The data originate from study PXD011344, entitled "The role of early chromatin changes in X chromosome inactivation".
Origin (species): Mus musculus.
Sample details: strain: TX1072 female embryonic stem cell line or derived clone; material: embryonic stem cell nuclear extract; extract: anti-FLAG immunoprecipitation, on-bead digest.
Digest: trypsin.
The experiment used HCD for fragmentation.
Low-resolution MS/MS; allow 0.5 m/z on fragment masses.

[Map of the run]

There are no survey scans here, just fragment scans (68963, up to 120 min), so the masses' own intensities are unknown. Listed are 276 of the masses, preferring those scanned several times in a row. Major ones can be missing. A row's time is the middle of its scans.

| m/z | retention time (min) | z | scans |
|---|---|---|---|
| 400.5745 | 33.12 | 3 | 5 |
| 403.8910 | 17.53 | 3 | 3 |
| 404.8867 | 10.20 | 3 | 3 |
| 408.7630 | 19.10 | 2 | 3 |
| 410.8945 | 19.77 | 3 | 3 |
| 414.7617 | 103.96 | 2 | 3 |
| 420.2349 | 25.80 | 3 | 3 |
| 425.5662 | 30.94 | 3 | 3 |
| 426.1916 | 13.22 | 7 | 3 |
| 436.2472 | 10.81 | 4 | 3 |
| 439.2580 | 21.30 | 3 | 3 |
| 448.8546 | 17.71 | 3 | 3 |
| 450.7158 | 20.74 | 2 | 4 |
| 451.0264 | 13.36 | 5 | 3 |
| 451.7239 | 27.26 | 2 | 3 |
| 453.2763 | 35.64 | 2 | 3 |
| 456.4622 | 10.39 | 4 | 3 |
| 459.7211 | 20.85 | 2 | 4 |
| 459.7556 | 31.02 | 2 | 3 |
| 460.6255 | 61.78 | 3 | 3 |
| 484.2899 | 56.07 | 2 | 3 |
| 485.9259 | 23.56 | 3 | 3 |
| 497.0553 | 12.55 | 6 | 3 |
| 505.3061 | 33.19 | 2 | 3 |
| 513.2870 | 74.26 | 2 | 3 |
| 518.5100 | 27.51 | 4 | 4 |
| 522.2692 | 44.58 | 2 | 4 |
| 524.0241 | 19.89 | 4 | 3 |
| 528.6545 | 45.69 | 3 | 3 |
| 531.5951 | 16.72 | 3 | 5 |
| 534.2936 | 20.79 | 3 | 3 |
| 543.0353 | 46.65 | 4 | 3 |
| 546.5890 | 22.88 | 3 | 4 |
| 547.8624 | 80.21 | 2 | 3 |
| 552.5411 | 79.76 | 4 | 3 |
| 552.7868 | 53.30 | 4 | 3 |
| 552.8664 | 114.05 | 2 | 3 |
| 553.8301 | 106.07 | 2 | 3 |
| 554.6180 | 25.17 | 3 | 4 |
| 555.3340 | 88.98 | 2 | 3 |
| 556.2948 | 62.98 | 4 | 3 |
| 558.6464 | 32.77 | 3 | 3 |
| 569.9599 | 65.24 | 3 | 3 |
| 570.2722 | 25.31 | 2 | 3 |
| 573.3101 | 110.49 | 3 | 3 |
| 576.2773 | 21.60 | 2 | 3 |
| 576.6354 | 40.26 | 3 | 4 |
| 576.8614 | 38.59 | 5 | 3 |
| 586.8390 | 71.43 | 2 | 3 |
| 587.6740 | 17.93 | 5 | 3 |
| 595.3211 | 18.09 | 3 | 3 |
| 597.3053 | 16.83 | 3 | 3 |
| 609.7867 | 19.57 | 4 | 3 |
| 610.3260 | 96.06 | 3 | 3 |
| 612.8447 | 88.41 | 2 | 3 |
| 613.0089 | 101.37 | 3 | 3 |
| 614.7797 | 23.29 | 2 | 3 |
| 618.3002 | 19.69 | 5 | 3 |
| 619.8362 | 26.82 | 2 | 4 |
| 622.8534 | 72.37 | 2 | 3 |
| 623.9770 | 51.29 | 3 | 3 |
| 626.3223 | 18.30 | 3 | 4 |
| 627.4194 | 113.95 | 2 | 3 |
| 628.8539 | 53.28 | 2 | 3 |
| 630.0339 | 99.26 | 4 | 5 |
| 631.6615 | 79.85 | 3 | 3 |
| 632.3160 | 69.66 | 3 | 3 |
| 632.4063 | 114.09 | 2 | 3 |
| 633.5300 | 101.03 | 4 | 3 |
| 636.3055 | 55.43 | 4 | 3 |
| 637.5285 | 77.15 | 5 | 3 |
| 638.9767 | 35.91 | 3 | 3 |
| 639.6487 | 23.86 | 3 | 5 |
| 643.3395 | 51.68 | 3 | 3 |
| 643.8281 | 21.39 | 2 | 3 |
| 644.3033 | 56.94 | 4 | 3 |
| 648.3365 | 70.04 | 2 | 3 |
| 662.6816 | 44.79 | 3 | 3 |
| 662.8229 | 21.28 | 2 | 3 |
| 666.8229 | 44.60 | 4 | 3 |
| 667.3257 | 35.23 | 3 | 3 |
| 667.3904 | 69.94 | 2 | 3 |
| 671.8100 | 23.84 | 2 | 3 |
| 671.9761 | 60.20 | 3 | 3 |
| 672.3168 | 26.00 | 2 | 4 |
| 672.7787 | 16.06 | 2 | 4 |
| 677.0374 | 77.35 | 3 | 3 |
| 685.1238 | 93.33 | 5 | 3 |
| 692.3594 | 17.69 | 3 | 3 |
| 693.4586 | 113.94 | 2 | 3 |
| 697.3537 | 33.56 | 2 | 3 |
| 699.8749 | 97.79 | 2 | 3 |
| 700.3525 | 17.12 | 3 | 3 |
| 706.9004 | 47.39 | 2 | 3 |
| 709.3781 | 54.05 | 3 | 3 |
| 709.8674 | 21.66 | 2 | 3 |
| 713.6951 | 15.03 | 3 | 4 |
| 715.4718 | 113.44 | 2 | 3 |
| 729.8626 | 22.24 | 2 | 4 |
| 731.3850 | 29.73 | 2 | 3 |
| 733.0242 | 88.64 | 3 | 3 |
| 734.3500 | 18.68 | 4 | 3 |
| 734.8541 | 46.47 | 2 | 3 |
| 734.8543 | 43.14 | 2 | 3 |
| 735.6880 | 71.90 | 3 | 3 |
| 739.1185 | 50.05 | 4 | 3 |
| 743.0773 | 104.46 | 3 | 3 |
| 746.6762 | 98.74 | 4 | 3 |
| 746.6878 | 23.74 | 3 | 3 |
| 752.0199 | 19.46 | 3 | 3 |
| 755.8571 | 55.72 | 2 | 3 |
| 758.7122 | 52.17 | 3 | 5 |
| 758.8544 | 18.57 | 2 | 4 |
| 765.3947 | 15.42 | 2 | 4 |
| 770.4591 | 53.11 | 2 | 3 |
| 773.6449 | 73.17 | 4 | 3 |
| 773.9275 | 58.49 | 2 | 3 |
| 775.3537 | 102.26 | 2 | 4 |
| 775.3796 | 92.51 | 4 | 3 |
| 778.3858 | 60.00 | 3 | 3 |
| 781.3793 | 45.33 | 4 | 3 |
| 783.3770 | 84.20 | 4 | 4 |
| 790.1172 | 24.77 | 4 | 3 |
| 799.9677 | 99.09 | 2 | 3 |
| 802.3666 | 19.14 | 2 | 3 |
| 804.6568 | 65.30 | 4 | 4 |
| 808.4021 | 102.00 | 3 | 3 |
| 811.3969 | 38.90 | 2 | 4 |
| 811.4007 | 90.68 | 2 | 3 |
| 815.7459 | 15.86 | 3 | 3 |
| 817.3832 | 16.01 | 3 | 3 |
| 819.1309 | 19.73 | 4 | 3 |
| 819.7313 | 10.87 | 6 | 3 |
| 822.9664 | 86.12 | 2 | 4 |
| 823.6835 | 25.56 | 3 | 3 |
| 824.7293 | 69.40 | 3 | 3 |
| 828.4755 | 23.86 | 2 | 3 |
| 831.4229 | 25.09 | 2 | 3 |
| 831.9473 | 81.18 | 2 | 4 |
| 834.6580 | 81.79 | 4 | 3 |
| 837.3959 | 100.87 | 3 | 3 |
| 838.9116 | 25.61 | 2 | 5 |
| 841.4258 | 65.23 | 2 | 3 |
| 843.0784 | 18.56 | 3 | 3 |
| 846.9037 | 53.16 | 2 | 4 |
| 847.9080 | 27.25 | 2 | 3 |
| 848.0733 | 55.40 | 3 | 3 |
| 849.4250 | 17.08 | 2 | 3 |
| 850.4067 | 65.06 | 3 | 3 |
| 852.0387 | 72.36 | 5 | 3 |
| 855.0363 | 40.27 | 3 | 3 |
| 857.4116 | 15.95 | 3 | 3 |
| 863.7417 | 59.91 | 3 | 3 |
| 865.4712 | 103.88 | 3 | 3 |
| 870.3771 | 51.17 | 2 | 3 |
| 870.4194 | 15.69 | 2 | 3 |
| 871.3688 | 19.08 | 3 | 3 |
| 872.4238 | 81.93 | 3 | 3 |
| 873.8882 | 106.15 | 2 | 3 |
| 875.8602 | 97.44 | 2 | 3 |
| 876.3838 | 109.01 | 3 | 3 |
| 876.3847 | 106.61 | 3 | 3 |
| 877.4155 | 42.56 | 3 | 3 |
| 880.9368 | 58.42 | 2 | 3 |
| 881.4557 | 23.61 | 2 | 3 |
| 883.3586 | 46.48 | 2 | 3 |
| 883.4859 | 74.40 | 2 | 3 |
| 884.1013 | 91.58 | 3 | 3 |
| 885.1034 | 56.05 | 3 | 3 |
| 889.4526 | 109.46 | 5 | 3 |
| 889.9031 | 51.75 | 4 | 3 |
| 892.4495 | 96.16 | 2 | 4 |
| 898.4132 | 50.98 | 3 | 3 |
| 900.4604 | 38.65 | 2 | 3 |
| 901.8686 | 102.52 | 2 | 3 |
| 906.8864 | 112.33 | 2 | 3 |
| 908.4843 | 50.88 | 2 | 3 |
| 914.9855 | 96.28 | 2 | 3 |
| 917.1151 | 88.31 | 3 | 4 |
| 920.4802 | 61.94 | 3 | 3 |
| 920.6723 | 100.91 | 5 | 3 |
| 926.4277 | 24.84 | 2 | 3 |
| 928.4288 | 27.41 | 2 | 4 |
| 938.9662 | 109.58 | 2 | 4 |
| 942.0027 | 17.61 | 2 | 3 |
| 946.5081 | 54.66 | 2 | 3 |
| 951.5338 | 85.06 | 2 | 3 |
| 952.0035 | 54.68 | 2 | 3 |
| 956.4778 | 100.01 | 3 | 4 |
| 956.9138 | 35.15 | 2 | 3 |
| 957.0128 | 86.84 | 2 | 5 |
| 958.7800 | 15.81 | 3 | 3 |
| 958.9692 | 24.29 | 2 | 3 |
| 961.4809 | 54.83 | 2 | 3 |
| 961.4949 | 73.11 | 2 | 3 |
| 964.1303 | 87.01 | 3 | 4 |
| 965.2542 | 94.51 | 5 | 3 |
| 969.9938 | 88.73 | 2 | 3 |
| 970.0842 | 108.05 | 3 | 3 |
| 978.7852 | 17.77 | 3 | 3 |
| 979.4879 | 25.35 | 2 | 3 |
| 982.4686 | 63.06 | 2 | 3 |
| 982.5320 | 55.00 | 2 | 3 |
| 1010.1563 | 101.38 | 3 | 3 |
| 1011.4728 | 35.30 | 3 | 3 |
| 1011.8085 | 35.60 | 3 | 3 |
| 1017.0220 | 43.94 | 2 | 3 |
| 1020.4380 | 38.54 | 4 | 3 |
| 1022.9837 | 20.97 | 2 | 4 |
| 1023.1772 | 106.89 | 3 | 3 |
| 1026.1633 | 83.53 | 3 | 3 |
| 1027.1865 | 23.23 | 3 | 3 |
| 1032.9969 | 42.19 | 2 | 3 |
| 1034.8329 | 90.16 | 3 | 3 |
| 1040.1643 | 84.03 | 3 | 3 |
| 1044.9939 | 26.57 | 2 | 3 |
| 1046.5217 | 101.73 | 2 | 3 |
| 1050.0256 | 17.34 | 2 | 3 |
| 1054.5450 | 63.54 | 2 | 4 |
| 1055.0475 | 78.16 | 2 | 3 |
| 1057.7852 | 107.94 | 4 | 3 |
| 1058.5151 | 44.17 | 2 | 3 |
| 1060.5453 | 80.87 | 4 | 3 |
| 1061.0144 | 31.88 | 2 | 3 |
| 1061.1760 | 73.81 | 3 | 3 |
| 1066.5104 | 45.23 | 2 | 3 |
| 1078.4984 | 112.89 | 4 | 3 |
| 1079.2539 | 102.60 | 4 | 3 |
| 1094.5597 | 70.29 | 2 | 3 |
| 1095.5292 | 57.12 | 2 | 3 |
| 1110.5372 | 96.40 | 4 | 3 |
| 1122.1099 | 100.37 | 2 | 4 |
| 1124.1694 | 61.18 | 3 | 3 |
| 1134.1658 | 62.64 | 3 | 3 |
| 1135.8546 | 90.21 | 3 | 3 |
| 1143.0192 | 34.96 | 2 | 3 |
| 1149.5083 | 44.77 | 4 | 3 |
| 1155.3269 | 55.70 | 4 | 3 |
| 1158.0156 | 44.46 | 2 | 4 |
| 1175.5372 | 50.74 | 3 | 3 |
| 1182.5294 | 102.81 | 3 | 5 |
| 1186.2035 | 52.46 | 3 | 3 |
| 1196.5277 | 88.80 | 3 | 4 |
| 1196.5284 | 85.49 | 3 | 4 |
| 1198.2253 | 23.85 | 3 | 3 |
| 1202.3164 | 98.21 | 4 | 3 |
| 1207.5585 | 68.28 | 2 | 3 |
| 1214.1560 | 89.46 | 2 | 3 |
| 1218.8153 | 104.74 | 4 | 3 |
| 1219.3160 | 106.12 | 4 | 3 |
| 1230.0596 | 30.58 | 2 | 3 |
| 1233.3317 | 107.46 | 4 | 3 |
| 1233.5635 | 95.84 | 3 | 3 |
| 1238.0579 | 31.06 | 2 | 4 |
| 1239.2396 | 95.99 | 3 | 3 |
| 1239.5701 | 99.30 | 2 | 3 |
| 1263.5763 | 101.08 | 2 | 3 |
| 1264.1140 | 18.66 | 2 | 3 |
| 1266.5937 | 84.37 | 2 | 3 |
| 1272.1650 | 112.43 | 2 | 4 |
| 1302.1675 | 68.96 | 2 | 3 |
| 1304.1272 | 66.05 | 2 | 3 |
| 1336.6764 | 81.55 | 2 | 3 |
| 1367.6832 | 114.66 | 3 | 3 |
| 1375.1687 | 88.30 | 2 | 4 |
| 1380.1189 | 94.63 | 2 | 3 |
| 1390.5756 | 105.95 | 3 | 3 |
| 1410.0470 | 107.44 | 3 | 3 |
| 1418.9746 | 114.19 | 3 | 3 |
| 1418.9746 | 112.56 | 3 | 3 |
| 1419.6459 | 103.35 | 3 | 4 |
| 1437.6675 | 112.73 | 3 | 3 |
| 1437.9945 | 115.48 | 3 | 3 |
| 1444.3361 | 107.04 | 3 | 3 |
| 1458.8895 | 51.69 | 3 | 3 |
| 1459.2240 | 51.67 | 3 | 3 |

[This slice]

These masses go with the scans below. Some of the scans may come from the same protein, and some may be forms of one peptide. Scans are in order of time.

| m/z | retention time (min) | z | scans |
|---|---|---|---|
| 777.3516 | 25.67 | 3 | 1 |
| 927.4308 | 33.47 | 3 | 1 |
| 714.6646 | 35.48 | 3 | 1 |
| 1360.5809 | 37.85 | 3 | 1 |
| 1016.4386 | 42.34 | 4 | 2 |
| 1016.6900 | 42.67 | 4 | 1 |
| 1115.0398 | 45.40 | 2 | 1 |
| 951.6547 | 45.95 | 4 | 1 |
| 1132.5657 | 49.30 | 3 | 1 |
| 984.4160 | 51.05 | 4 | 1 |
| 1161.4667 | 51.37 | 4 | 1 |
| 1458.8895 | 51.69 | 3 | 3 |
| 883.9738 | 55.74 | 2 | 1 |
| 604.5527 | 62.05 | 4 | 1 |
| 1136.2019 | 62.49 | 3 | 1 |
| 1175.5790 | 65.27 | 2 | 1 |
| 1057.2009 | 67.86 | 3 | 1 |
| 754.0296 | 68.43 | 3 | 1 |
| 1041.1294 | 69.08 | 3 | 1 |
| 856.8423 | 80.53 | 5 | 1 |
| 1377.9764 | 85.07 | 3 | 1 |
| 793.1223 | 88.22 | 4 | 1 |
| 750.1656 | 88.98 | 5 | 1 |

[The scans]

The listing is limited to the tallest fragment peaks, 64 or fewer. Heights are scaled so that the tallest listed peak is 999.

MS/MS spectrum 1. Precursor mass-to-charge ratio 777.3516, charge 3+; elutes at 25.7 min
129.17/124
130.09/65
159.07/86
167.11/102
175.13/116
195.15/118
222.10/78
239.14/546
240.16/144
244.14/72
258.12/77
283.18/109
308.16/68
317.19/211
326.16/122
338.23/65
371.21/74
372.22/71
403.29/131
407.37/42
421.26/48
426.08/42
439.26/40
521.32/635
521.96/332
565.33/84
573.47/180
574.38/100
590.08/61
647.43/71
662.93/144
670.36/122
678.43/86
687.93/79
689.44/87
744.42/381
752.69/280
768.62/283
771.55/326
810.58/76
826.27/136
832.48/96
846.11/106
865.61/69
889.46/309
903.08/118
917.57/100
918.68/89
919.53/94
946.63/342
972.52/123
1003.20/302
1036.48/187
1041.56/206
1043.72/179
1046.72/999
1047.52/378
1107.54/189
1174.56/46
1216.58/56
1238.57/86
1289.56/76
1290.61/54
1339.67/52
What it could be: {"THSLSNADGQYDPYTDSRFR": "high, 99%"}
From: Neuron navigator 2 (Nav2, V9GXT3)
Fragment ions:
y1: 175.13
y4: 565.33
y4^2+: 283.18
y8: 1041.56
y8^2+: 521.32
y12^2+: 752.69
y13^2+: 810.58
y14^2+: 846.11
y15^2+: 903.08
y16^2+: 946.63
y17^2+: 1003.20
y18^2+: 1046.72
b2: 239.14
b3: 326.16
b4: 439.26
b11: 1174.56
b12: 1289.56
b18^3+: 670.36
b3-18: 308.16
b4-18: 421.26
b8 or b15^2+: 826.27
parent-18^3+: 771.55
b12 M+1: 1290.61

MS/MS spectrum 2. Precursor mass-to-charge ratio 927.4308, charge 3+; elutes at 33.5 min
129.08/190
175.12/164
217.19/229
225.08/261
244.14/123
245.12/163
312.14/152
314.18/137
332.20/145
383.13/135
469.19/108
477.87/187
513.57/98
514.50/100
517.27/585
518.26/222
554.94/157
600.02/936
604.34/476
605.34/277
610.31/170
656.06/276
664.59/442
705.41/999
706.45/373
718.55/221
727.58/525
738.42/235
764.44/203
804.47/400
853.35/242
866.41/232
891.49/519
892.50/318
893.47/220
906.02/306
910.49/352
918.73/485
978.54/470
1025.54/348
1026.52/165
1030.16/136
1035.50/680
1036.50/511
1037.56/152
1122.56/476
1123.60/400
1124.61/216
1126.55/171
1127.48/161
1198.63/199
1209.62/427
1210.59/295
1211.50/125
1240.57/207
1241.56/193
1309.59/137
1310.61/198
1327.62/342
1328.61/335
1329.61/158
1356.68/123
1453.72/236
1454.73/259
What it could be: {"SHSAGGLQDTATNSPFSSGSSVTSPSGTR": "high, 99%"}
From: Neuron navigator 2 (Nav2, V9GXT3)
Fragment ions:
y1: 175.12
y5: 517.27
y6: 604.34
y7: 705.41
y8: 804.47
y9: 891.49
y10: 978.54
y11: 1035.50
y12: 1122.56
y13: 1209.62
y14: 1356.68
y15: 1453.72
y15^2+: 727.58
b2: 225.08
b3: 312.14
b4: 383.13
b7: 610.31
b8: 738.42
b9: 853.35
b10^2+: 477.87
b11: 1025.54
b11^2+: 513.57
b12: 1126.55
b13: 1240.57
b14: 1327.62
b14^2+: 664.59
y15-18^2+: 718.55
b14-18: 1309.59
b14-17: 1310.61
y5 M+1: 518.26
y7 M+1: 706.45
y9 M+1: 892.50
b11 M+1: 1026.52
y11 M+1: 1036.50
y12 M+1: 1123.60
y13 M+1: 1210.59
b13 M+1: 1241.56
b14 M+1: 1328.61
y15 M+1: 1454.73

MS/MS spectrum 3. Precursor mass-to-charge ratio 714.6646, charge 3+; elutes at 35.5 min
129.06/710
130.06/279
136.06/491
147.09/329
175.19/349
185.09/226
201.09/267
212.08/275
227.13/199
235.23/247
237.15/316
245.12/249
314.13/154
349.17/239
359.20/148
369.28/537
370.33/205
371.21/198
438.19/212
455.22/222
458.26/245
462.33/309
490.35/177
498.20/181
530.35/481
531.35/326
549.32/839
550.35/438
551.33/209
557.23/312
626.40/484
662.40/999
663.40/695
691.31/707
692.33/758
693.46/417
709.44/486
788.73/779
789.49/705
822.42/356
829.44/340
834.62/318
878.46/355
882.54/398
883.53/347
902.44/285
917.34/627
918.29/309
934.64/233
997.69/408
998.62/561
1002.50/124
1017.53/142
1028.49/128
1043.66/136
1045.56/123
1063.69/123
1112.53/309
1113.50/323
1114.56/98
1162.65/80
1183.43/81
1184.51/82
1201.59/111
What it could be: {"KTSMDGAPNQDDGYLSLSSR": "high, 99%"}
From: Neuron navigator 2 (Nav2, V9GXT3)
Fragment ions:
y1: 175.19
y3: 349.17
y4: 462.33
y5: 549.32
y6: 662.40
y8: 882.54
y9: 997.69
y10: 1112.53
y10^2+: 557.23
b7: 691.31
b9: 902.44
y2-17: 245.12
Imm-Y: 136.06

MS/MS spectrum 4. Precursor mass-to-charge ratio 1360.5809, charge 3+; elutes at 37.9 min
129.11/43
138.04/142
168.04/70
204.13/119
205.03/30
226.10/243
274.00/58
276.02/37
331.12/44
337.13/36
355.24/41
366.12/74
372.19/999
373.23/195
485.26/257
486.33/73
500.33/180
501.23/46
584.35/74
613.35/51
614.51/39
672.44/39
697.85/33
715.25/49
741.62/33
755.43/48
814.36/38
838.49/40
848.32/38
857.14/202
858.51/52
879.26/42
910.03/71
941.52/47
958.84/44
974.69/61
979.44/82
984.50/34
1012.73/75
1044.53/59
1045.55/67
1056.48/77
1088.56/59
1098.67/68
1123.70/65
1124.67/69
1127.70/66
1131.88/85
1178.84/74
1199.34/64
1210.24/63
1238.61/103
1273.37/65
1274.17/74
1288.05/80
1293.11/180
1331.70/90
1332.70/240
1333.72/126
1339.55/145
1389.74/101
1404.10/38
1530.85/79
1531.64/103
What it could be: {"KMAPPPKEVEEDSEDEEM(ox)SEDEDDSSGEEEVVIPQK isolated at M+1": "medium, 70%", "KM(ox)APPPKEVEEDSEDEEMSEDEDDSSGEEEVVIPQK isolated at M+1": "very low, 20%"}
From: Nucleolin (Ncl, P09405)
Fragment ions for the leading candidate:
y2^2+: 138.04
y3: 372.19
y4: 485.26
y5: 584.35
y8: 941.52
y10: 1127.70
y14: 1531.64
b3: 331.12
b18^2+: 1044.53
b21^2+: 1210.24
b23^2+: 1331.70
b24^2+: 1389.74
y1-18: 129.11
y3-17: 355.24
y3 M+1: 373.23
y4 M+1: 486.33

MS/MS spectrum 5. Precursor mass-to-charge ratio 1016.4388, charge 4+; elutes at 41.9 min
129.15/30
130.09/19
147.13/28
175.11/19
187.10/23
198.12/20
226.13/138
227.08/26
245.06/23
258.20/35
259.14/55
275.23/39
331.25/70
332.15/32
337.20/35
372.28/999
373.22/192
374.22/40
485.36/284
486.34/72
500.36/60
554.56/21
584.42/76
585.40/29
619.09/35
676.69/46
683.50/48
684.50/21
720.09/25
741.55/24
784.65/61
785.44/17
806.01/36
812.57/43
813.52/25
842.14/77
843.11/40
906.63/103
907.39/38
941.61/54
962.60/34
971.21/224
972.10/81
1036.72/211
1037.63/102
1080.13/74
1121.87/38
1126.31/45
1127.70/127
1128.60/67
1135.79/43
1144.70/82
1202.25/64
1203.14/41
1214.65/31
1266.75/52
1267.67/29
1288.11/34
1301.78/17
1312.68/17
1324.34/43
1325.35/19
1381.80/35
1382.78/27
What it could be: {"KMAPPPKEVEEDSEDEEMSEDEDDSSGEEEVVIPQK": "high, 99%"}
From: Nucleolin (Ncl, P09405)
Fragment ions:
y1: 147.13
y2: 275.23
y3: 372.28
y4: 485.36
y5: 584.42
y6: 683.50
y7: 812.57
y8: 941.61
y10: 1127.70
y11: 1214.65
y12: 1301.78
b3: 331.25
b16^2+: 906.63
b17^2+: 971.21
b18^2+: 1036.72
b19^2+: 1080.13
b20^2+: 1144.70
b21^2+: 1202.25
b22^2+: 1266.75
b24^2+: 1381.80
y1-18: 129.15
y2-17: 258.20
y3 M+1: 373.22
y4 M+1: 486.34
y5 M+1: 585.40
y6 M+1: 684.50
y7 M+1: 813.52
y10 M+1: 1128.60

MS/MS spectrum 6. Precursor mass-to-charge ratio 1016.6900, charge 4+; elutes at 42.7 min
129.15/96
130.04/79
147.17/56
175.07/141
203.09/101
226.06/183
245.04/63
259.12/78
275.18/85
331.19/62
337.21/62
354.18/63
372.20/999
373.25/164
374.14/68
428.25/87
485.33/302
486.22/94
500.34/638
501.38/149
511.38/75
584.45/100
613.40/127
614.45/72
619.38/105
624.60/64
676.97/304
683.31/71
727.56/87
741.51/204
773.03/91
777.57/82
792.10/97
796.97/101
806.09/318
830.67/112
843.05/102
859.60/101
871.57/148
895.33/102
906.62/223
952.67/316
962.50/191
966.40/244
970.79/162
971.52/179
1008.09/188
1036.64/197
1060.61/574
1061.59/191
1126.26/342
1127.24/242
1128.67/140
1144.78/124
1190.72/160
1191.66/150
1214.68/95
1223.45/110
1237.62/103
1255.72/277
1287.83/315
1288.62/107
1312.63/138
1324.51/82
What it could be: {"MAPPPKEVEEDSEDEEMSEDEDDSSGEEEVVIPQKK isolated at M+1": "medium, 75%", "KMAPPPKEVEEDSEDEEMSEDEDDSSGEEEVVIPQK isolated at M+1": "very low, 15%"}
From: Nucleolin (Ncl, P09405), if the peptide is right
Fragment ions for the leading candidate:
y1: 147.17
y2: 275.18
y4: 500.34
y5: 613.40
y11: 1255.72
y14^2+: 773.03
y15^2+: 830.67
y17^2+: 952.67
y19^2+: 1060.61
y20^2+: 1126.26
y23^2+: 1312.63
y34^3+: 1287.83
b2: 203.09
b11: 1223.45
y1-18: 129.15
y11-18: 1237.62
b9-17: 962.50
a2: 175.07
y21^2+ or y31^3+: 1190.72
y4 M+1: 501.38

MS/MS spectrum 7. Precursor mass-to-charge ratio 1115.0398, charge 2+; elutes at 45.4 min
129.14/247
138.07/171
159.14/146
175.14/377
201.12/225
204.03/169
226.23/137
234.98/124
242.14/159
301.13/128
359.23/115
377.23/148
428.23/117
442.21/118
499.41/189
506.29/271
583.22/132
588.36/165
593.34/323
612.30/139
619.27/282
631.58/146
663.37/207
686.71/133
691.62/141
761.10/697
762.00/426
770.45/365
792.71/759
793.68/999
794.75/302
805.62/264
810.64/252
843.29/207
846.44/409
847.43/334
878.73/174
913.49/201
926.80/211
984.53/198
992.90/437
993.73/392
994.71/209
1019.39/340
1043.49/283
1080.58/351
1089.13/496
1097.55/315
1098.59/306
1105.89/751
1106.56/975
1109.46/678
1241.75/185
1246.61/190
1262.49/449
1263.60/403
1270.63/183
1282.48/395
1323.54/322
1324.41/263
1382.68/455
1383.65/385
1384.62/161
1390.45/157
What it could be: {"SSSDLEKVSQSSAESLSPSFR isolated at M+1": "high, 99%"}
From: Inactive tyrosine-protein kinase PRAG1 (Prag1, Q571I4)
Fragment ions:
y4: 506.29
y5: 593.34
y10: 1080.58
y13: 1382.68
y15^2+: 805.62
y17^2+: 926.80
b4: 377.23
b6: 619.27
b8: 846.44
b4-18: 359.23
b10-18: 1043.49
y1 or b2: 175.14
parent-18^2+: 1105.89
y13 M+1: 1383.65

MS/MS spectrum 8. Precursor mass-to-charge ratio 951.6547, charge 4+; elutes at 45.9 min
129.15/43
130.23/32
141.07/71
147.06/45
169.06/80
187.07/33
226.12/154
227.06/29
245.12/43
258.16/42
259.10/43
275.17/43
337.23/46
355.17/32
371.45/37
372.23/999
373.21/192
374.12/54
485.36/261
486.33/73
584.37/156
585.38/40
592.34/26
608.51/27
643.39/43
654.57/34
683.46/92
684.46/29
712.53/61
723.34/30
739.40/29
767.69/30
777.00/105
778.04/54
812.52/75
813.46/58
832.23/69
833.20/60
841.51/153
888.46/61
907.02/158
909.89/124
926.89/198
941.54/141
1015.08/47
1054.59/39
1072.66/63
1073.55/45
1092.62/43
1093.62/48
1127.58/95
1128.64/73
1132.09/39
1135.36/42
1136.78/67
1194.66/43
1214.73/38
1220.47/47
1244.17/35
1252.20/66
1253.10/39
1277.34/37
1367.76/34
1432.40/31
Against scan 5, the neutral mass is about 259.14 Da lighter. Shared peaks include that scan's y3, y4, y5, y6, y7, y8, y10 and y11. Shifted by that mass, divided by the ion's charge: scan 5's b16^2+ to 777.00 (b14^2+ here), b17^2+ to 841.51 (b15^2+ here), b18^2+ to 907.02 (b16^2+ here), b20^2+ to 1015.08 (b18^2+ here), b21^2+ to 1072.66 (b19^2+ here).
What it could be: {"APPPKEVEEDSEDEEMSEDEDDSSGEEEVVIPQK": "high, 99%"}
From: Nucleolin (Ncl, P09405)
Fragment ions:
y1: 147.06
y2: 275.17
y3: 372.23
y4: 485.36
y5: 584.37
y6: 683.46
y7: 812.52
y8: 941.54
y10: 1127.58
y11: 1214.73
y16^2+: 888.46
b2: 169.06
b10: 1092.62
b14^2+: 777.00
b15^2+: 841.51
b16^2+: 907.02
b18^2+: 1015.08
b19^2+: 1072.66
b21^2+: 1194.66
b22^2+: 1252.20
b25^2+: 1367.76
y1-18: 129.15
y2-17: 258.16
y3-17: 355.17
a2: 141.07
a6: 592.34
y3 M+1: 373.21
y4 M+1: 486.33
y5 M+1: 585.38
y6 M+1: 684.46
y10 M+1: 1128.64

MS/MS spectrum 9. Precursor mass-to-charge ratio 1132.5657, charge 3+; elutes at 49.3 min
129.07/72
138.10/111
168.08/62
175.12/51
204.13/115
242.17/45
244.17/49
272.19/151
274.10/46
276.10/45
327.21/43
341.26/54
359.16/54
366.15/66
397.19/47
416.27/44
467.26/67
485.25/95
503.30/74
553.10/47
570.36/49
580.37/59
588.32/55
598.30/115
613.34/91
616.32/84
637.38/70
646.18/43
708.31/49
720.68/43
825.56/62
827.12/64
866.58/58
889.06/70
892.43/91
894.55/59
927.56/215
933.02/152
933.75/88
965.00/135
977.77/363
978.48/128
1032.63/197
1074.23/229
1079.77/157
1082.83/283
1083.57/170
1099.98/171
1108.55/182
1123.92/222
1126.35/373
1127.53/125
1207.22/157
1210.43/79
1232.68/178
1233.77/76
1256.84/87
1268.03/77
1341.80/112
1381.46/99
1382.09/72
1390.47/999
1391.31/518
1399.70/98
What it could be: {"ASLGSSLPGLVNQTDKEKGISSDSESVASCNSVK isolated at M+1": "fairly high, 90%"}
From: Neuron navigator 2 (Nav2, V9GXT3)
Fragment ions:
y6: 637.38
y7: 708.31
y9: 894.55
y14: 1399.70
y19^2+: 977.77
y23^2+: 1207.22
y24^2+: 1256.84
y26^2+: 1341.80
y27^2+: 1390.47
y27^3+: 927.56
y28^3+: 965.00
y33^3+: 1108.55
b3: 272.19
b5: 416.27
b6: 503.30
b7: 616.32
b33^3+: 1083.57
y1-18: 129.07
b6-18: 485.25
b7-18: 598.30
b19-18^2+: 933.02
a3: 244.17
a7: 588.32
y32^3+ or b12-17: 1079.77
y27-18^2+ or y14-18: 1381.46
parent-18^3+: 1126.35

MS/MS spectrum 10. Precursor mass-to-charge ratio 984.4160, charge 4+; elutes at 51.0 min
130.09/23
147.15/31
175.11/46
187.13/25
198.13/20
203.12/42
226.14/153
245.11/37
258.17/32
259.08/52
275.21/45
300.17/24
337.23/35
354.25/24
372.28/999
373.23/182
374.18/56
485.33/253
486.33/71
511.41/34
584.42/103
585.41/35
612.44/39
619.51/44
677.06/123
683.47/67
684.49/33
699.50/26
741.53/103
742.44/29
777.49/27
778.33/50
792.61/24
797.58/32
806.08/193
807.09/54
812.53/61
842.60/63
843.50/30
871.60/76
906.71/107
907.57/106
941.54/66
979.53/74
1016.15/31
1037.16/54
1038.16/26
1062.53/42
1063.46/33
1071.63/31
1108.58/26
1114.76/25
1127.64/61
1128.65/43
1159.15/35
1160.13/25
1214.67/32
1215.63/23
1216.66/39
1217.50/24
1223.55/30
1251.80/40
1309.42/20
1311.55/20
Compared with scan 5, the neutral mass is about 128.09 Da lighter. Shared peaks include scan 5's y3, y4, y5, y6, y7, y8, y10 and y11. Moved by the same mass, divided by the ion's charge: that scan's b3 to 203.12 (b2 here), b17^2+ to 906.71 (b16^2+ here), b19^2+ to 1016.15 (b18^2+ here).
What it could be: {"MAPPPKEVEEDSEDEEMSEDEDDSSGEEEVVIPQK": "high, 99%"}
From: Nucleolin (Ncl, P09405)
Fragment ions:
y1: 147.15
y2: 275.21
y3: 372.28
y4: 485.33
y5: 584.42
y6: 683.47
y7: 812.53
y8: 941.54
y10: 1127.64
y11: 1214.67
b2: 203.12
b3: 300.17
b9: 979.53
b10: 1108.58
b11: 1223.55
b11^2+: 612.44
b16^2+: 906.71
b18^2+: 1016.15
y1-17: 130.09
y2-17: 258.17
y3-18: 354.25
a2: 175.11
y3 M+1: 373.23
y4 M+1: 486.33
y5 M+1: 585.41
y6 M+1: 684.49
y10 M+1: 1128.65
y11 M+1: 1215.63

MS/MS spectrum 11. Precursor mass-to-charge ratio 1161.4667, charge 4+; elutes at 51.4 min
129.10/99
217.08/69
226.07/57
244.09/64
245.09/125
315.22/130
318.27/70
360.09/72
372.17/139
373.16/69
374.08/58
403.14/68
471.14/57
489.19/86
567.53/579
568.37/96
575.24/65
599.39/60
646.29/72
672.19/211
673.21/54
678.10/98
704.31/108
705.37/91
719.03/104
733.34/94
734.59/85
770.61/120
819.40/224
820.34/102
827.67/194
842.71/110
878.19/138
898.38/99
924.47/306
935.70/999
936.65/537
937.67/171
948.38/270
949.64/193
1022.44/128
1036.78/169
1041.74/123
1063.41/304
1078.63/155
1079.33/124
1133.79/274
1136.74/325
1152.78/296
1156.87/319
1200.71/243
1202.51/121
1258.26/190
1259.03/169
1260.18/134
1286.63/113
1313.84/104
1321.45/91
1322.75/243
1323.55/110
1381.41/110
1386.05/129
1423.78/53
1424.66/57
What it could be: {"KEDSDEDEDEEDEDDSDEDEDDEEEDEFEPPIVKGVKPAK isolated at M+2": "high, 98%"}
From: Nucleolin (Ncl, P09405)
Fragment ions:
y3: 315.22
y6: 599.39
y10: 1036.78
y11: 1133.79
y11^2+: 567.53
y15^2+: 827.67
y19^2+: 1078.63
y21^2+: 1200.71
y22^2+: 1258.26
y23^2+: 1322.75
y25^3+: 949.64
b5: 575.24
b6: 704.31
b7: 819.40
b8: 948.38
b9: 1063.41
b11: 1321.45
b12^2+: 719.03
b15^2+: 898.38
y1-18: 129.10
parent-18^4+: 1156.87
b7 M+1: 820.34

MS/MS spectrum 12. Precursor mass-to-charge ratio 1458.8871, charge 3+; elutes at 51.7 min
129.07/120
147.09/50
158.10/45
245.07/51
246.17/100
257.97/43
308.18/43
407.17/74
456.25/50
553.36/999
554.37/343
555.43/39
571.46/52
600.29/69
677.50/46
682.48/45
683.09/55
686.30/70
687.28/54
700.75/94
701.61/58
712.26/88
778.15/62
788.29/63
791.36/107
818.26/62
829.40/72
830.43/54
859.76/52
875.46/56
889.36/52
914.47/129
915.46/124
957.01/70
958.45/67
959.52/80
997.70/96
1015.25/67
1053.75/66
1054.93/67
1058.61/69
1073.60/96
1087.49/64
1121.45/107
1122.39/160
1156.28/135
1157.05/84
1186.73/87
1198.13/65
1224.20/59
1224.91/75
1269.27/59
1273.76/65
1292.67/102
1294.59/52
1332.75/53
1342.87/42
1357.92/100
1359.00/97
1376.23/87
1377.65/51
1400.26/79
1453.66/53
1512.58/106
What it could be: {"N(deam)AKKEDSDEDEDEEDEDDSDEDEDDEEEDEFEPPIVK": "medium, 70%", "NAKKEDSDEDEDEEDEDDSDEDEDDEEEDEFEPPIVK isolated at M+1": "very low, 15%"}
From: Nucleolin (Ncl, P09405)
Fragment ions for the leading candidate:
y1: 147.09
y2: 246.17
y4: 456.25
y5: 553.36
y6: 682.48
y7: 829.40
y8: 958.45
y9: 1073.60
b3^2+: 158.10
b8: 889.36
b12: 1377.65
b14^2+: 818.26
b17^2+: 997.70
b20^2+: 1156.28
b23^2+: 1342.87
y1-18: 129.07
y5 M+1: 554.37

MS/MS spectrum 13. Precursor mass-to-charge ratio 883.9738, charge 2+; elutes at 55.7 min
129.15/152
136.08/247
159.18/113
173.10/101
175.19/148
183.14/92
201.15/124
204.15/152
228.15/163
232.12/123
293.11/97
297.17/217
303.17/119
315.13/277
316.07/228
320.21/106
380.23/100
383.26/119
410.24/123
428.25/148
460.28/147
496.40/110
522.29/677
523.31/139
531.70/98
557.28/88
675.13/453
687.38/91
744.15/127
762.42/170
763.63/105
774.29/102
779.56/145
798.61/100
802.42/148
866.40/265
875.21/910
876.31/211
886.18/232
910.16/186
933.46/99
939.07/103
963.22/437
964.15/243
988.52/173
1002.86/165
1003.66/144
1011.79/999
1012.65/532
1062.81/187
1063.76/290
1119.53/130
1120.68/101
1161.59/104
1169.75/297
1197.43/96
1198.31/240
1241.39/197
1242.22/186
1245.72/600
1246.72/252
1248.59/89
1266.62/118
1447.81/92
What it could be: {"YRSDGSLLLGVSSLSGR": "high, 99%"}
From: Methylosome protein WDR77 (Wdr77, Q99J09)
Fragment ions:
y1: 175.19
y2: 232.12
y13: 1245.72
y15: 1447.81
y16^2+: 802.42
b2: 320.21
b4: 522.29
b7: 779.56
b11: 1161.59
b12: 1248.59
y7-18: 687.38
b2-17: 303.17
y8 or b7-17: 762.42
y10 or b9-17: 988.52
parent-18^2+: 875.21
b4 M+1: 523.31
y13 M+1: 1246.72

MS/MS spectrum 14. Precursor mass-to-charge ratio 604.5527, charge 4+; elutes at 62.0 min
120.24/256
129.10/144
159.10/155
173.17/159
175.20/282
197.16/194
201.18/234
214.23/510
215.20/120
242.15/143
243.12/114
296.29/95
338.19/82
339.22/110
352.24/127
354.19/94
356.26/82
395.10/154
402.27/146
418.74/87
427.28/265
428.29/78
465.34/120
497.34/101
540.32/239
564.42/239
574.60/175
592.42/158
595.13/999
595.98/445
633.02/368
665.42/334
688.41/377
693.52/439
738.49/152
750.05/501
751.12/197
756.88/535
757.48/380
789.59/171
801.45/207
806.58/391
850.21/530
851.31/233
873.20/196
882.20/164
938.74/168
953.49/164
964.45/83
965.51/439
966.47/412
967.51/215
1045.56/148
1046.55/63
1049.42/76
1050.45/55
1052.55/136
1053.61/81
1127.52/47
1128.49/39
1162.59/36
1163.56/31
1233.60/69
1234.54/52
What it could be: {"FGEMERDALLAHGTSFLLHDR": "medium, 80%"}
From: DNA-directed RNA polymerase I subunit RPA2 (Polr1b, P70700), if the peptide is right
Fragment ions:
y1: 175.20
y3: 427.28
y3^2+: 214.23
y4: 540.32
y9: 1045.56
y10^3+: 395.10
y11^3+: 418.74
y20^3+: 756.88
b4: 465.34
b9: 1049.42
b10: 1162.59
b11: 1233.60
b16^2+: 882.20
b17^2+: 938.74
b16-18^2+: 873.20
Imm-F: 120.24
y3 M+1: 428.29
y9 M+1: 1046.55
b9 M+1: 1050.45
b10 M+1: 1163.56
b11 M+1: 1234.54

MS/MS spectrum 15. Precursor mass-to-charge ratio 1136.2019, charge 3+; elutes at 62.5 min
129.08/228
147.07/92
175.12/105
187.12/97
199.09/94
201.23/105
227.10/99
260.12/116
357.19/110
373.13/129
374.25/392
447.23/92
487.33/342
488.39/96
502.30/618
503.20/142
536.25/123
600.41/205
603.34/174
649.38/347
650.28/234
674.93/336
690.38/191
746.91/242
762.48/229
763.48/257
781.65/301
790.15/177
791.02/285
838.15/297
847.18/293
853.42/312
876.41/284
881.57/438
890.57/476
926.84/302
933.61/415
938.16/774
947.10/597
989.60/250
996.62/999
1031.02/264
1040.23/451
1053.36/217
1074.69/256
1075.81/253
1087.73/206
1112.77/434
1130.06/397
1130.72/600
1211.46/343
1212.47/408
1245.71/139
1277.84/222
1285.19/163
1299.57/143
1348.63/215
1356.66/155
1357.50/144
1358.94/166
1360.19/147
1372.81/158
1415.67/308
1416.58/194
What it could be: {"SGSFRDGFEEVHGSSLSLVSSTSSIYSTPEEK": "high, 99%"}
From: Neuron navigator 2 (Nav2, V9GXT3)
Fragment ions:
y1: 147.07
y4: 502.30
y5: 603.34
y6: 690.38
y7: 853.42
y13: 1415.67
y23^2+: 1212.47
b11: 1211.46
b12: 1348.63
b12^2+: 674.93
b14^2+: 746.91
b16^2+: 847.18
b17^2+: 890.57
b18^2+: 947.10
b19^2+: 996.62
b20^2+: 1040.23
b25^2+: 1277.84
b31^3+: 1087.73
y1-18: 129.08
b17-18^2+: 881.57
b18-18^2+: 938.16
b20-18^2+: 1031.02
b21-18^2+: 1074.69
y4 M+1: 503.20
y13 M+1: 1416.58

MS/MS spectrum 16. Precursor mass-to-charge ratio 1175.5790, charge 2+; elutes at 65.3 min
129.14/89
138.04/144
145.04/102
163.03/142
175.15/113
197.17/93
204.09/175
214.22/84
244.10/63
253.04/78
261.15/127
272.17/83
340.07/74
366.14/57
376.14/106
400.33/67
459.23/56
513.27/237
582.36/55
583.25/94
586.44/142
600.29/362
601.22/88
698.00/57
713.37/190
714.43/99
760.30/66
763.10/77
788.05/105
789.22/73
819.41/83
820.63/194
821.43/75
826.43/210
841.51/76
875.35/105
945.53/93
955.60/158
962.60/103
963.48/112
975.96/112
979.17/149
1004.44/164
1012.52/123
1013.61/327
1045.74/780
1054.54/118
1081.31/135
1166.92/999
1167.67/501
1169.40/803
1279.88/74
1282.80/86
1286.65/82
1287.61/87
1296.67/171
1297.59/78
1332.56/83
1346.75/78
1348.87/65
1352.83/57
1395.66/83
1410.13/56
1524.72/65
What it could be: {"GRWPGSSLYYEVEILSHDNK": "high, 99%"}
From: Delta(14)-sterol reductase LBR (Lbr, Q3U9G9)
Fragment ions:
y2: 261.15
y3: 376.14
y4: 513.27
y5: 600.29
y6: 713.37
y7: 826.43
y8: 955.60
y9: 1054.54
y11: 1346.75
y17^2+: 975.96
b2: 214.22
b3: 400.33
b8: 841.51
b9: 1004.44
b10: 1167.67
b11: 1296.67
b12: 1395.66
b13: 1524.72
b13^2+: 763.10
b14^2+: 819.41
b18^2+: 1045.74
y1-18: 129.14
y2-17: 244.10
y5-18: 582.36
y5-17: 583.25
b2-17: 197.17
parent-18^2+: 1166.92
y5 M+1: 601.22
y6 M+1: 714.43
b11 M+1: 1297.59

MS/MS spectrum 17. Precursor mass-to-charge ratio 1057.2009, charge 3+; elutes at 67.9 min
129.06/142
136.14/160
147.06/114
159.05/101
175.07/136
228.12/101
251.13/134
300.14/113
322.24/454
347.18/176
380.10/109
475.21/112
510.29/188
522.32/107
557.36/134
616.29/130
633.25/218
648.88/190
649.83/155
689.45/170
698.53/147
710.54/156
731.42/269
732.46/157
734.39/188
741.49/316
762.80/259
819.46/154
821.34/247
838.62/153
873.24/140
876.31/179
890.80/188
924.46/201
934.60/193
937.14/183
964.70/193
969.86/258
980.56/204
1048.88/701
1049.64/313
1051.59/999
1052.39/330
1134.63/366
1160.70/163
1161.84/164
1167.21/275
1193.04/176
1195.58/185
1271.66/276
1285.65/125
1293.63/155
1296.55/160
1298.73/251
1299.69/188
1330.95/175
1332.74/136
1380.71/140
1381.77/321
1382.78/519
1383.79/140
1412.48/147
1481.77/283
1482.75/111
Compared with scan 16, this peptide measures about 819.44 Da heavier. Shared peaks include scan 16's b11, b13^2+ and b14^2+. Moved by the same mass: that scan's y3 to 1195.58 (y10 here), y4 to 1332.74 (y11 here).
What it could be: {"GRWPGSSLYYEVEILSHDNKSQLYTVK": "fairly high, 90%"}
From: Delta(14)-sterol reductase LBR (Lbr, Q3U9G9)
Fragment ions:
y1: 147.06
y3: 347.18
y4: 510.29
y7: 838.62
y10: 1195.58
y11: 1332.74
y12^2+: 710.54
y24^3+: 924.46
b11: 1296.55
b11^2+: 648.88
b12^2+: 698.53
b13^2+: 762.80
b14^2+: 819.46
b15^2+: 876.31
b23^2+: 1330.95
b24^2+: 1412.48
y1-18: 129.06
y2-18: 228.12
y6-17: 734.39
y7-17: 821.34
parent-18^3+: 1051.59
Imm-Y: 136.14
Imm-W: 159.05

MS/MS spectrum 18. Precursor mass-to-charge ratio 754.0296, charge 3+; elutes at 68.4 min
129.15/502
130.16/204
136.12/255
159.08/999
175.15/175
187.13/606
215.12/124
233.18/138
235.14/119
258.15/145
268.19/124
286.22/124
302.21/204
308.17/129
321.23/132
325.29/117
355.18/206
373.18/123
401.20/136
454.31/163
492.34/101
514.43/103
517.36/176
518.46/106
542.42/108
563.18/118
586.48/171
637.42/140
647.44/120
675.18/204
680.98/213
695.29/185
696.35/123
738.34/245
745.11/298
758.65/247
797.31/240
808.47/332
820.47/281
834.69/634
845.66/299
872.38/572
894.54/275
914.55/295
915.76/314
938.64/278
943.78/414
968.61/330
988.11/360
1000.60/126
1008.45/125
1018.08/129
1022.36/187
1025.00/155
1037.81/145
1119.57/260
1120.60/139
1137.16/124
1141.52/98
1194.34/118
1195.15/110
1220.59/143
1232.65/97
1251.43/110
What it could be: {"EENGLHTRAENPHGEIYHR isolated at M+1": "low, 40%", "EGVSLTM(ox)VLSTHHHWDHTR isolated at M+1": "very low, 10%"}
From: Ciliated left-right organizer metallopeptidase (Cirop, A0A286YEC0), if the peptide is right
Fragment ions for the leading candidate:
y1: 175.15
y15^2+: 915.76
y16^2+: 943.78
b3: 373.18
b3^2+: 187.13
b12^2+: 675.18
b3-18: 355.18
y8 or b9: 1008.45
b11 or y10: 1251.43
Imm-Y: 136.12

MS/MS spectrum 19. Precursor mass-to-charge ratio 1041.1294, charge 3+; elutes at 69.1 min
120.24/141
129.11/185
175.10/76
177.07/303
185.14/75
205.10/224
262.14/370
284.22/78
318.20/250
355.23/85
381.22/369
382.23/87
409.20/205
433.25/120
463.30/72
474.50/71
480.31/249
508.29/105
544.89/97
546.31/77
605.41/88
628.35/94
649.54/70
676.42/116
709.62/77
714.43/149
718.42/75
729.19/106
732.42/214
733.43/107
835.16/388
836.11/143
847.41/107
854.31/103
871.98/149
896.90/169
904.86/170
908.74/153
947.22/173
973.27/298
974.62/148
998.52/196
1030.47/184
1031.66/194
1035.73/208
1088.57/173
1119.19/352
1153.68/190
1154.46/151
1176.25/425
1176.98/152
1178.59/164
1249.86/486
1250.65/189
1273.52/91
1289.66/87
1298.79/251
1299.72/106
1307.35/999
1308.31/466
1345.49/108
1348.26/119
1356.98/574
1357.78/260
What it could be: {"GFGFVDFNSEEDAKAAKEAMEDGEIDGNK isolated at M+1": "low, 55%", "GFGFVDFN(deam)SEEDAKAAKEAMEDGEIDGNK": "very low, 30%"}
From: Nucleolin (Ncl, P09405)
Fragment ions for the leading candidate:
y3: 318.20
y4: 433.25
y5: 546.31
y7: 732.42
y8: 847.41
y11: 1178.59
y13^2+: 718.42
y21^2+: 1119.19
y22^2+: 1176.25
y23^2+: 1249.86
y24^2+: 1307.35
y24^3+: 871.98
y25^2+: 1356.98
y25^3+: 904.86
b2: 205.10
b3: 262.14
b4: 409.20
b5: 508.29
b25^3+: 896.90
y1-18: 129.11
y7-18: 714.43
b19-18^2+: 998.52
a2: 177.07
a4: 381.22
a5: 480.31
b17^3+ or b6-18: 605.41
Imm-F: 120.24
y7 M+1: 733.43

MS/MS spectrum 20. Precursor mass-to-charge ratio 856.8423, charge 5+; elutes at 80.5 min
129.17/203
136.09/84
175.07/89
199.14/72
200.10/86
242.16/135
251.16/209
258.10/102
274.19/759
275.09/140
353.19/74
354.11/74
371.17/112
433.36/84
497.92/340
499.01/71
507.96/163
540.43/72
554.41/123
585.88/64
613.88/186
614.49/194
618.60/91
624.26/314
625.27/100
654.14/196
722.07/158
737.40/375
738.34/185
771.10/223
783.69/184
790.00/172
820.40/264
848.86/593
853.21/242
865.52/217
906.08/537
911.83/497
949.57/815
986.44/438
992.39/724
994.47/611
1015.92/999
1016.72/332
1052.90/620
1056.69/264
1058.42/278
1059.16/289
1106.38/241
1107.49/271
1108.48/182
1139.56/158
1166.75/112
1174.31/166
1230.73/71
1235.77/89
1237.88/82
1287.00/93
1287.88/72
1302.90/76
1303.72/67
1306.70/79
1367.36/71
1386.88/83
What it could be: no confident match

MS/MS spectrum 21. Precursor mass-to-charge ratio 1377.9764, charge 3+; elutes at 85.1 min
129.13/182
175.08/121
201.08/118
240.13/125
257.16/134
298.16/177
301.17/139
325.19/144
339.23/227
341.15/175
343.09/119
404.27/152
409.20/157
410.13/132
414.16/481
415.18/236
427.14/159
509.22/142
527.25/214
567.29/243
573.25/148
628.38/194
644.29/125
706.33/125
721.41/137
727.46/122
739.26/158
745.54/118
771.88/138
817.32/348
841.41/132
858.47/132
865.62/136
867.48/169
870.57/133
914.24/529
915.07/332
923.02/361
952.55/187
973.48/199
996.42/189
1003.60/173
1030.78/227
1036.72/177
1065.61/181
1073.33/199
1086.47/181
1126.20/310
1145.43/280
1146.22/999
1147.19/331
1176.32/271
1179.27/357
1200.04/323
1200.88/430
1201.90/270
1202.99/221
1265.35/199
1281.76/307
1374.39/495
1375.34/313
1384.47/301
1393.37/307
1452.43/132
What it could be: {"LTQAITETPENSVPEAEVEDDEGWMSHVLQFEDKTR isolated at M+1": "medium, 80%", "LTQAITETPEN(deam)SVPEAEVEDDEGWMSHVLQFEDKTR": "very low, 5%"}
From: Spliceosome-associated protein CWC27 homolog (Cwc27, Q3TKY6)
Fragment ions for the leading candidate:
y1: 175.08
y3: 404.27
y7: 923.02
y14^2+: 867.48
y20^3+: 817.32
y23^2+: 1374.39
b3: 343.09
b4: 414.16
b5: 527.25
b6: 628.38
b8: 858.47
b13: 1384.47
b22^2+: 1200.04
b5-18: 509.22
b7-18: 739.26
b21-18^2+: 1126.20

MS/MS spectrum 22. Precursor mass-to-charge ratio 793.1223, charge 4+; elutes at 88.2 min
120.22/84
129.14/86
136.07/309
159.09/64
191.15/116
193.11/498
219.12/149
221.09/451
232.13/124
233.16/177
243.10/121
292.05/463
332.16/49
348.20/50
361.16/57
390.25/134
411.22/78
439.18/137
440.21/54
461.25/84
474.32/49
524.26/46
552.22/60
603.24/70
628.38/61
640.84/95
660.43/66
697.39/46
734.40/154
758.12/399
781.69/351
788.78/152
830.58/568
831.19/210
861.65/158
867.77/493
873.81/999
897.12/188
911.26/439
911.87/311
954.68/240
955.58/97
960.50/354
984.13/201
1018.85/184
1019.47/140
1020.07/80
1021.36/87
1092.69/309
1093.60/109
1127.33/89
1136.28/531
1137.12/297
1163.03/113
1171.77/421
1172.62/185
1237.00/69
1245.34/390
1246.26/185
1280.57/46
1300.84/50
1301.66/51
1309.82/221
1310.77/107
What it could be: {"GYAFIEFASFEDAKEALNSCNKMEIEGR": "high, 99%"}
From: Nucleolin (Ncl, P09405)
Fragment ions:
y2: 232.13
y3: 361.16
y4: 474.32
y5: 603.24
y6: 734.40
y11: 1280.57
y11^2+: 640.84
y12^2+: 697.39
y15^2+: 861.65
y16^2+: 897.12
y17^2+: 954.68
y18^2+: 1018.85
y19^2+: 1092.69
y20^2+: 1136.28
y20^3+: 758.12
y21^2+: 1171.77
y21^3+: 781.69
y22^2+: 1245.34
y22^3+: 830.58
y23^2+: 1309.82
y23^3+: 873.81
y24^3+: 911.26
y25^3+: 960.50
y26^3+: 984.13
b2: 221.09
b3: 292.05
b4: 439.18
b5: 552.22
y23-18^2+: 1300.84
a2: 193.11
a4: 411.22
a5: 524.26
Imm-F: 120.22
Imm-Y: 136.07
b4 M+1: 440.21

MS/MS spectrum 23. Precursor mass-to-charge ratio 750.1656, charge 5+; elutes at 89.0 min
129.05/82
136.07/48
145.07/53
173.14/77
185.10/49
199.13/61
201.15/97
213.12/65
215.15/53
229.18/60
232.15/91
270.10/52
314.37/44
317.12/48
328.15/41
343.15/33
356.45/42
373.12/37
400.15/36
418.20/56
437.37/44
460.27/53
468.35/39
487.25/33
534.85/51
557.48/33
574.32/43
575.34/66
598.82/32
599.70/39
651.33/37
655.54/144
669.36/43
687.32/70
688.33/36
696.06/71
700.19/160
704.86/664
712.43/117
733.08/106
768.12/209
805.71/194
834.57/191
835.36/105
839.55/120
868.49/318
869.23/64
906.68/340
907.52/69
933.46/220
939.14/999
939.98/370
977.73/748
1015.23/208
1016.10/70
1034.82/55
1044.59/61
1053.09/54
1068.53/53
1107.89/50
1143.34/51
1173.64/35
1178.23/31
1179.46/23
What it could be: {"GSGDTSSLIDPDTSLSELRDIYDLKDQIHDVEGR": "high, 99%"}
From: Leucine-rich repeat flightless-interacting protein 2 (Lrrfip2, A0A668KLE1)
Fragment ions:
y2: 232.15
y4: 460.27
y5: 575.34
y6: 712.43
y9: 1068.53
y9^2+: 534.85
y11^2+: 655.54
y19^3+: 768.12
y20^3+: 805.71
y21^3+: 834.57
y22^3+: 868.49
y23^3+: 906.68
y24^3+: 939.14
b2: 145.07
b4: 317.12
b5: 418.20
b10: 933.46
y2-17: 215.15
y3-18: 343.15
b5-18: 400.15
b6-18: 487.25
b7-18: 574.32
b8-18: 687.32
y18-18^3+ or y18-17^3+: 733.08
b20-18^2+ or y26^3+: 1015.23
Imm-Y: 136.07
b8-18 M+1: 688.33

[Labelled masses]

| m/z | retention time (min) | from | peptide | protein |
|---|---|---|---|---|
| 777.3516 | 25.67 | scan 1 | THSLSNADGQYDPYTDSRFR | Nav2 |
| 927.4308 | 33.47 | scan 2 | SHSAGGLQDTATNSPFSSGSSVTSPSGTR | Nav2 |
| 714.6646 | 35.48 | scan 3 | KTSMDGAPNQDDGYLSLSSR | Nav2 |
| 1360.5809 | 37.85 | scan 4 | KMAPPPKEVEEDSEDEEM(ox)SEDEDDSSGEEEVVIPQK isolated at M+1 (site uncertain) | Ncl |
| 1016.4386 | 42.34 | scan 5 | KMAPPPKEVEEDSEDEEMSEDEDDSSGEEEVVIPQK | Ncl |
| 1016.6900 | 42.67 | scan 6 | MAPPPKEVEEDSEDEEMSEDEDDSSGEEEVVIPQKK isolated at M+1 (uncertain) | Ncl, if the peptide is right |
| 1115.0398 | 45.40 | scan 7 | SSSDLEKVSQSSAESLSPSFR isolated at M+1 | Prag1 |
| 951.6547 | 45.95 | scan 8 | APPPKEVEEDSEDEEMSEDEDDSSGEEEVVIPQK | Ncl |
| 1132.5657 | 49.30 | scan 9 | ASLGSSLPGLVNQTDKEKGISSDSESVASCNSVK isolated at M+1 | Nav2 |
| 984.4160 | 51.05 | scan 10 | MAPPPKEVEEDSEDEEMSEDEDDSSGEEEVVIPQK | Ncl |
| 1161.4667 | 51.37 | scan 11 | KEDSDEDEDEEDEDDSDEDEDDEEEDEFEPPIVKGVKPAK isolated at M+2 | Ncl |
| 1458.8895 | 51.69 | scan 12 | N(deam)AKKEDSDEDEDEEDEDDSDEDEDDEEEDEFEPPIVK (uncertain) | Ncl |
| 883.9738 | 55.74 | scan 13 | YRSDGSLLLGVSSLSGR | Wdr77 |
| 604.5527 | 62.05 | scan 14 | FGEMERDALLAHGTSFLLHDR (uncertain) | Polr1b, if the peptide is right |
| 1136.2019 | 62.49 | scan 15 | SGSFRDGFEEVHGSSLSLVSSTSSIYSTPEEK | Nav2 |
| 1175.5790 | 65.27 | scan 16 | GRWPGSSLYYEVEILSHDNK | Lbr |
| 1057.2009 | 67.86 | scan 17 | GRWPGSSLYYEVEILSHDNKSQLYTVK | Lbr |
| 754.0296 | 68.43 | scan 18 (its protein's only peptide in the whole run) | EENGLHTRAENPHGEIYHR isolated at M+1 (only a guess) | Cirop, if the peptide is right (rests on one peptide) |
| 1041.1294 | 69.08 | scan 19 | GFGFVDFNSEEDAKAAKEAMEDGEIDGNK isolated at M+1 (uncertain) | Ncl |
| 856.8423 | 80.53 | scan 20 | unknown | - |
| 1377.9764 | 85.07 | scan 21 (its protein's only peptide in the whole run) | LTQAITETPENSVPEAEVEDDEGWMSHVLQFEDKTR isolated at M+1 (uncertain) | Cwc27 (rests on one peptide) |
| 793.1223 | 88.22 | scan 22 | GYAFIEFASFEDAKEALNSCNKMEIEGR | Ncl |
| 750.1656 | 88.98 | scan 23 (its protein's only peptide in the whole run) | GSGDTSSLIDPDTSLSELRDIYDLKDQIHDVEGR | Lrrfip2 (rests on one peptide) |

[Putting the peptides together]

- Scans 1, 2, 3, 9 and 15: 5 peptides of Neuron navigator 2 (Nav2, V9GXT3). These scans cover residues 1110-1129, 1180-1213, 1452-1480, 1505-1524 and 1540-1571 of its 2371 residues.
- Scans 4, 5, 8, 10, 11, 12, 19 and 22: 7 peptides of Nucleolin (Ncl, P09405). These scans cover residues 16-51, 139-181, 525-552 and 608-636 of its 707 residues. Scan 6 may belong here too.
- Scans 16 and 17: 2 peptides of Delta(14)-sterol reductase LBR (Lbr, Q3U9G9). These scans cover residues 14-40 of its 626 residues.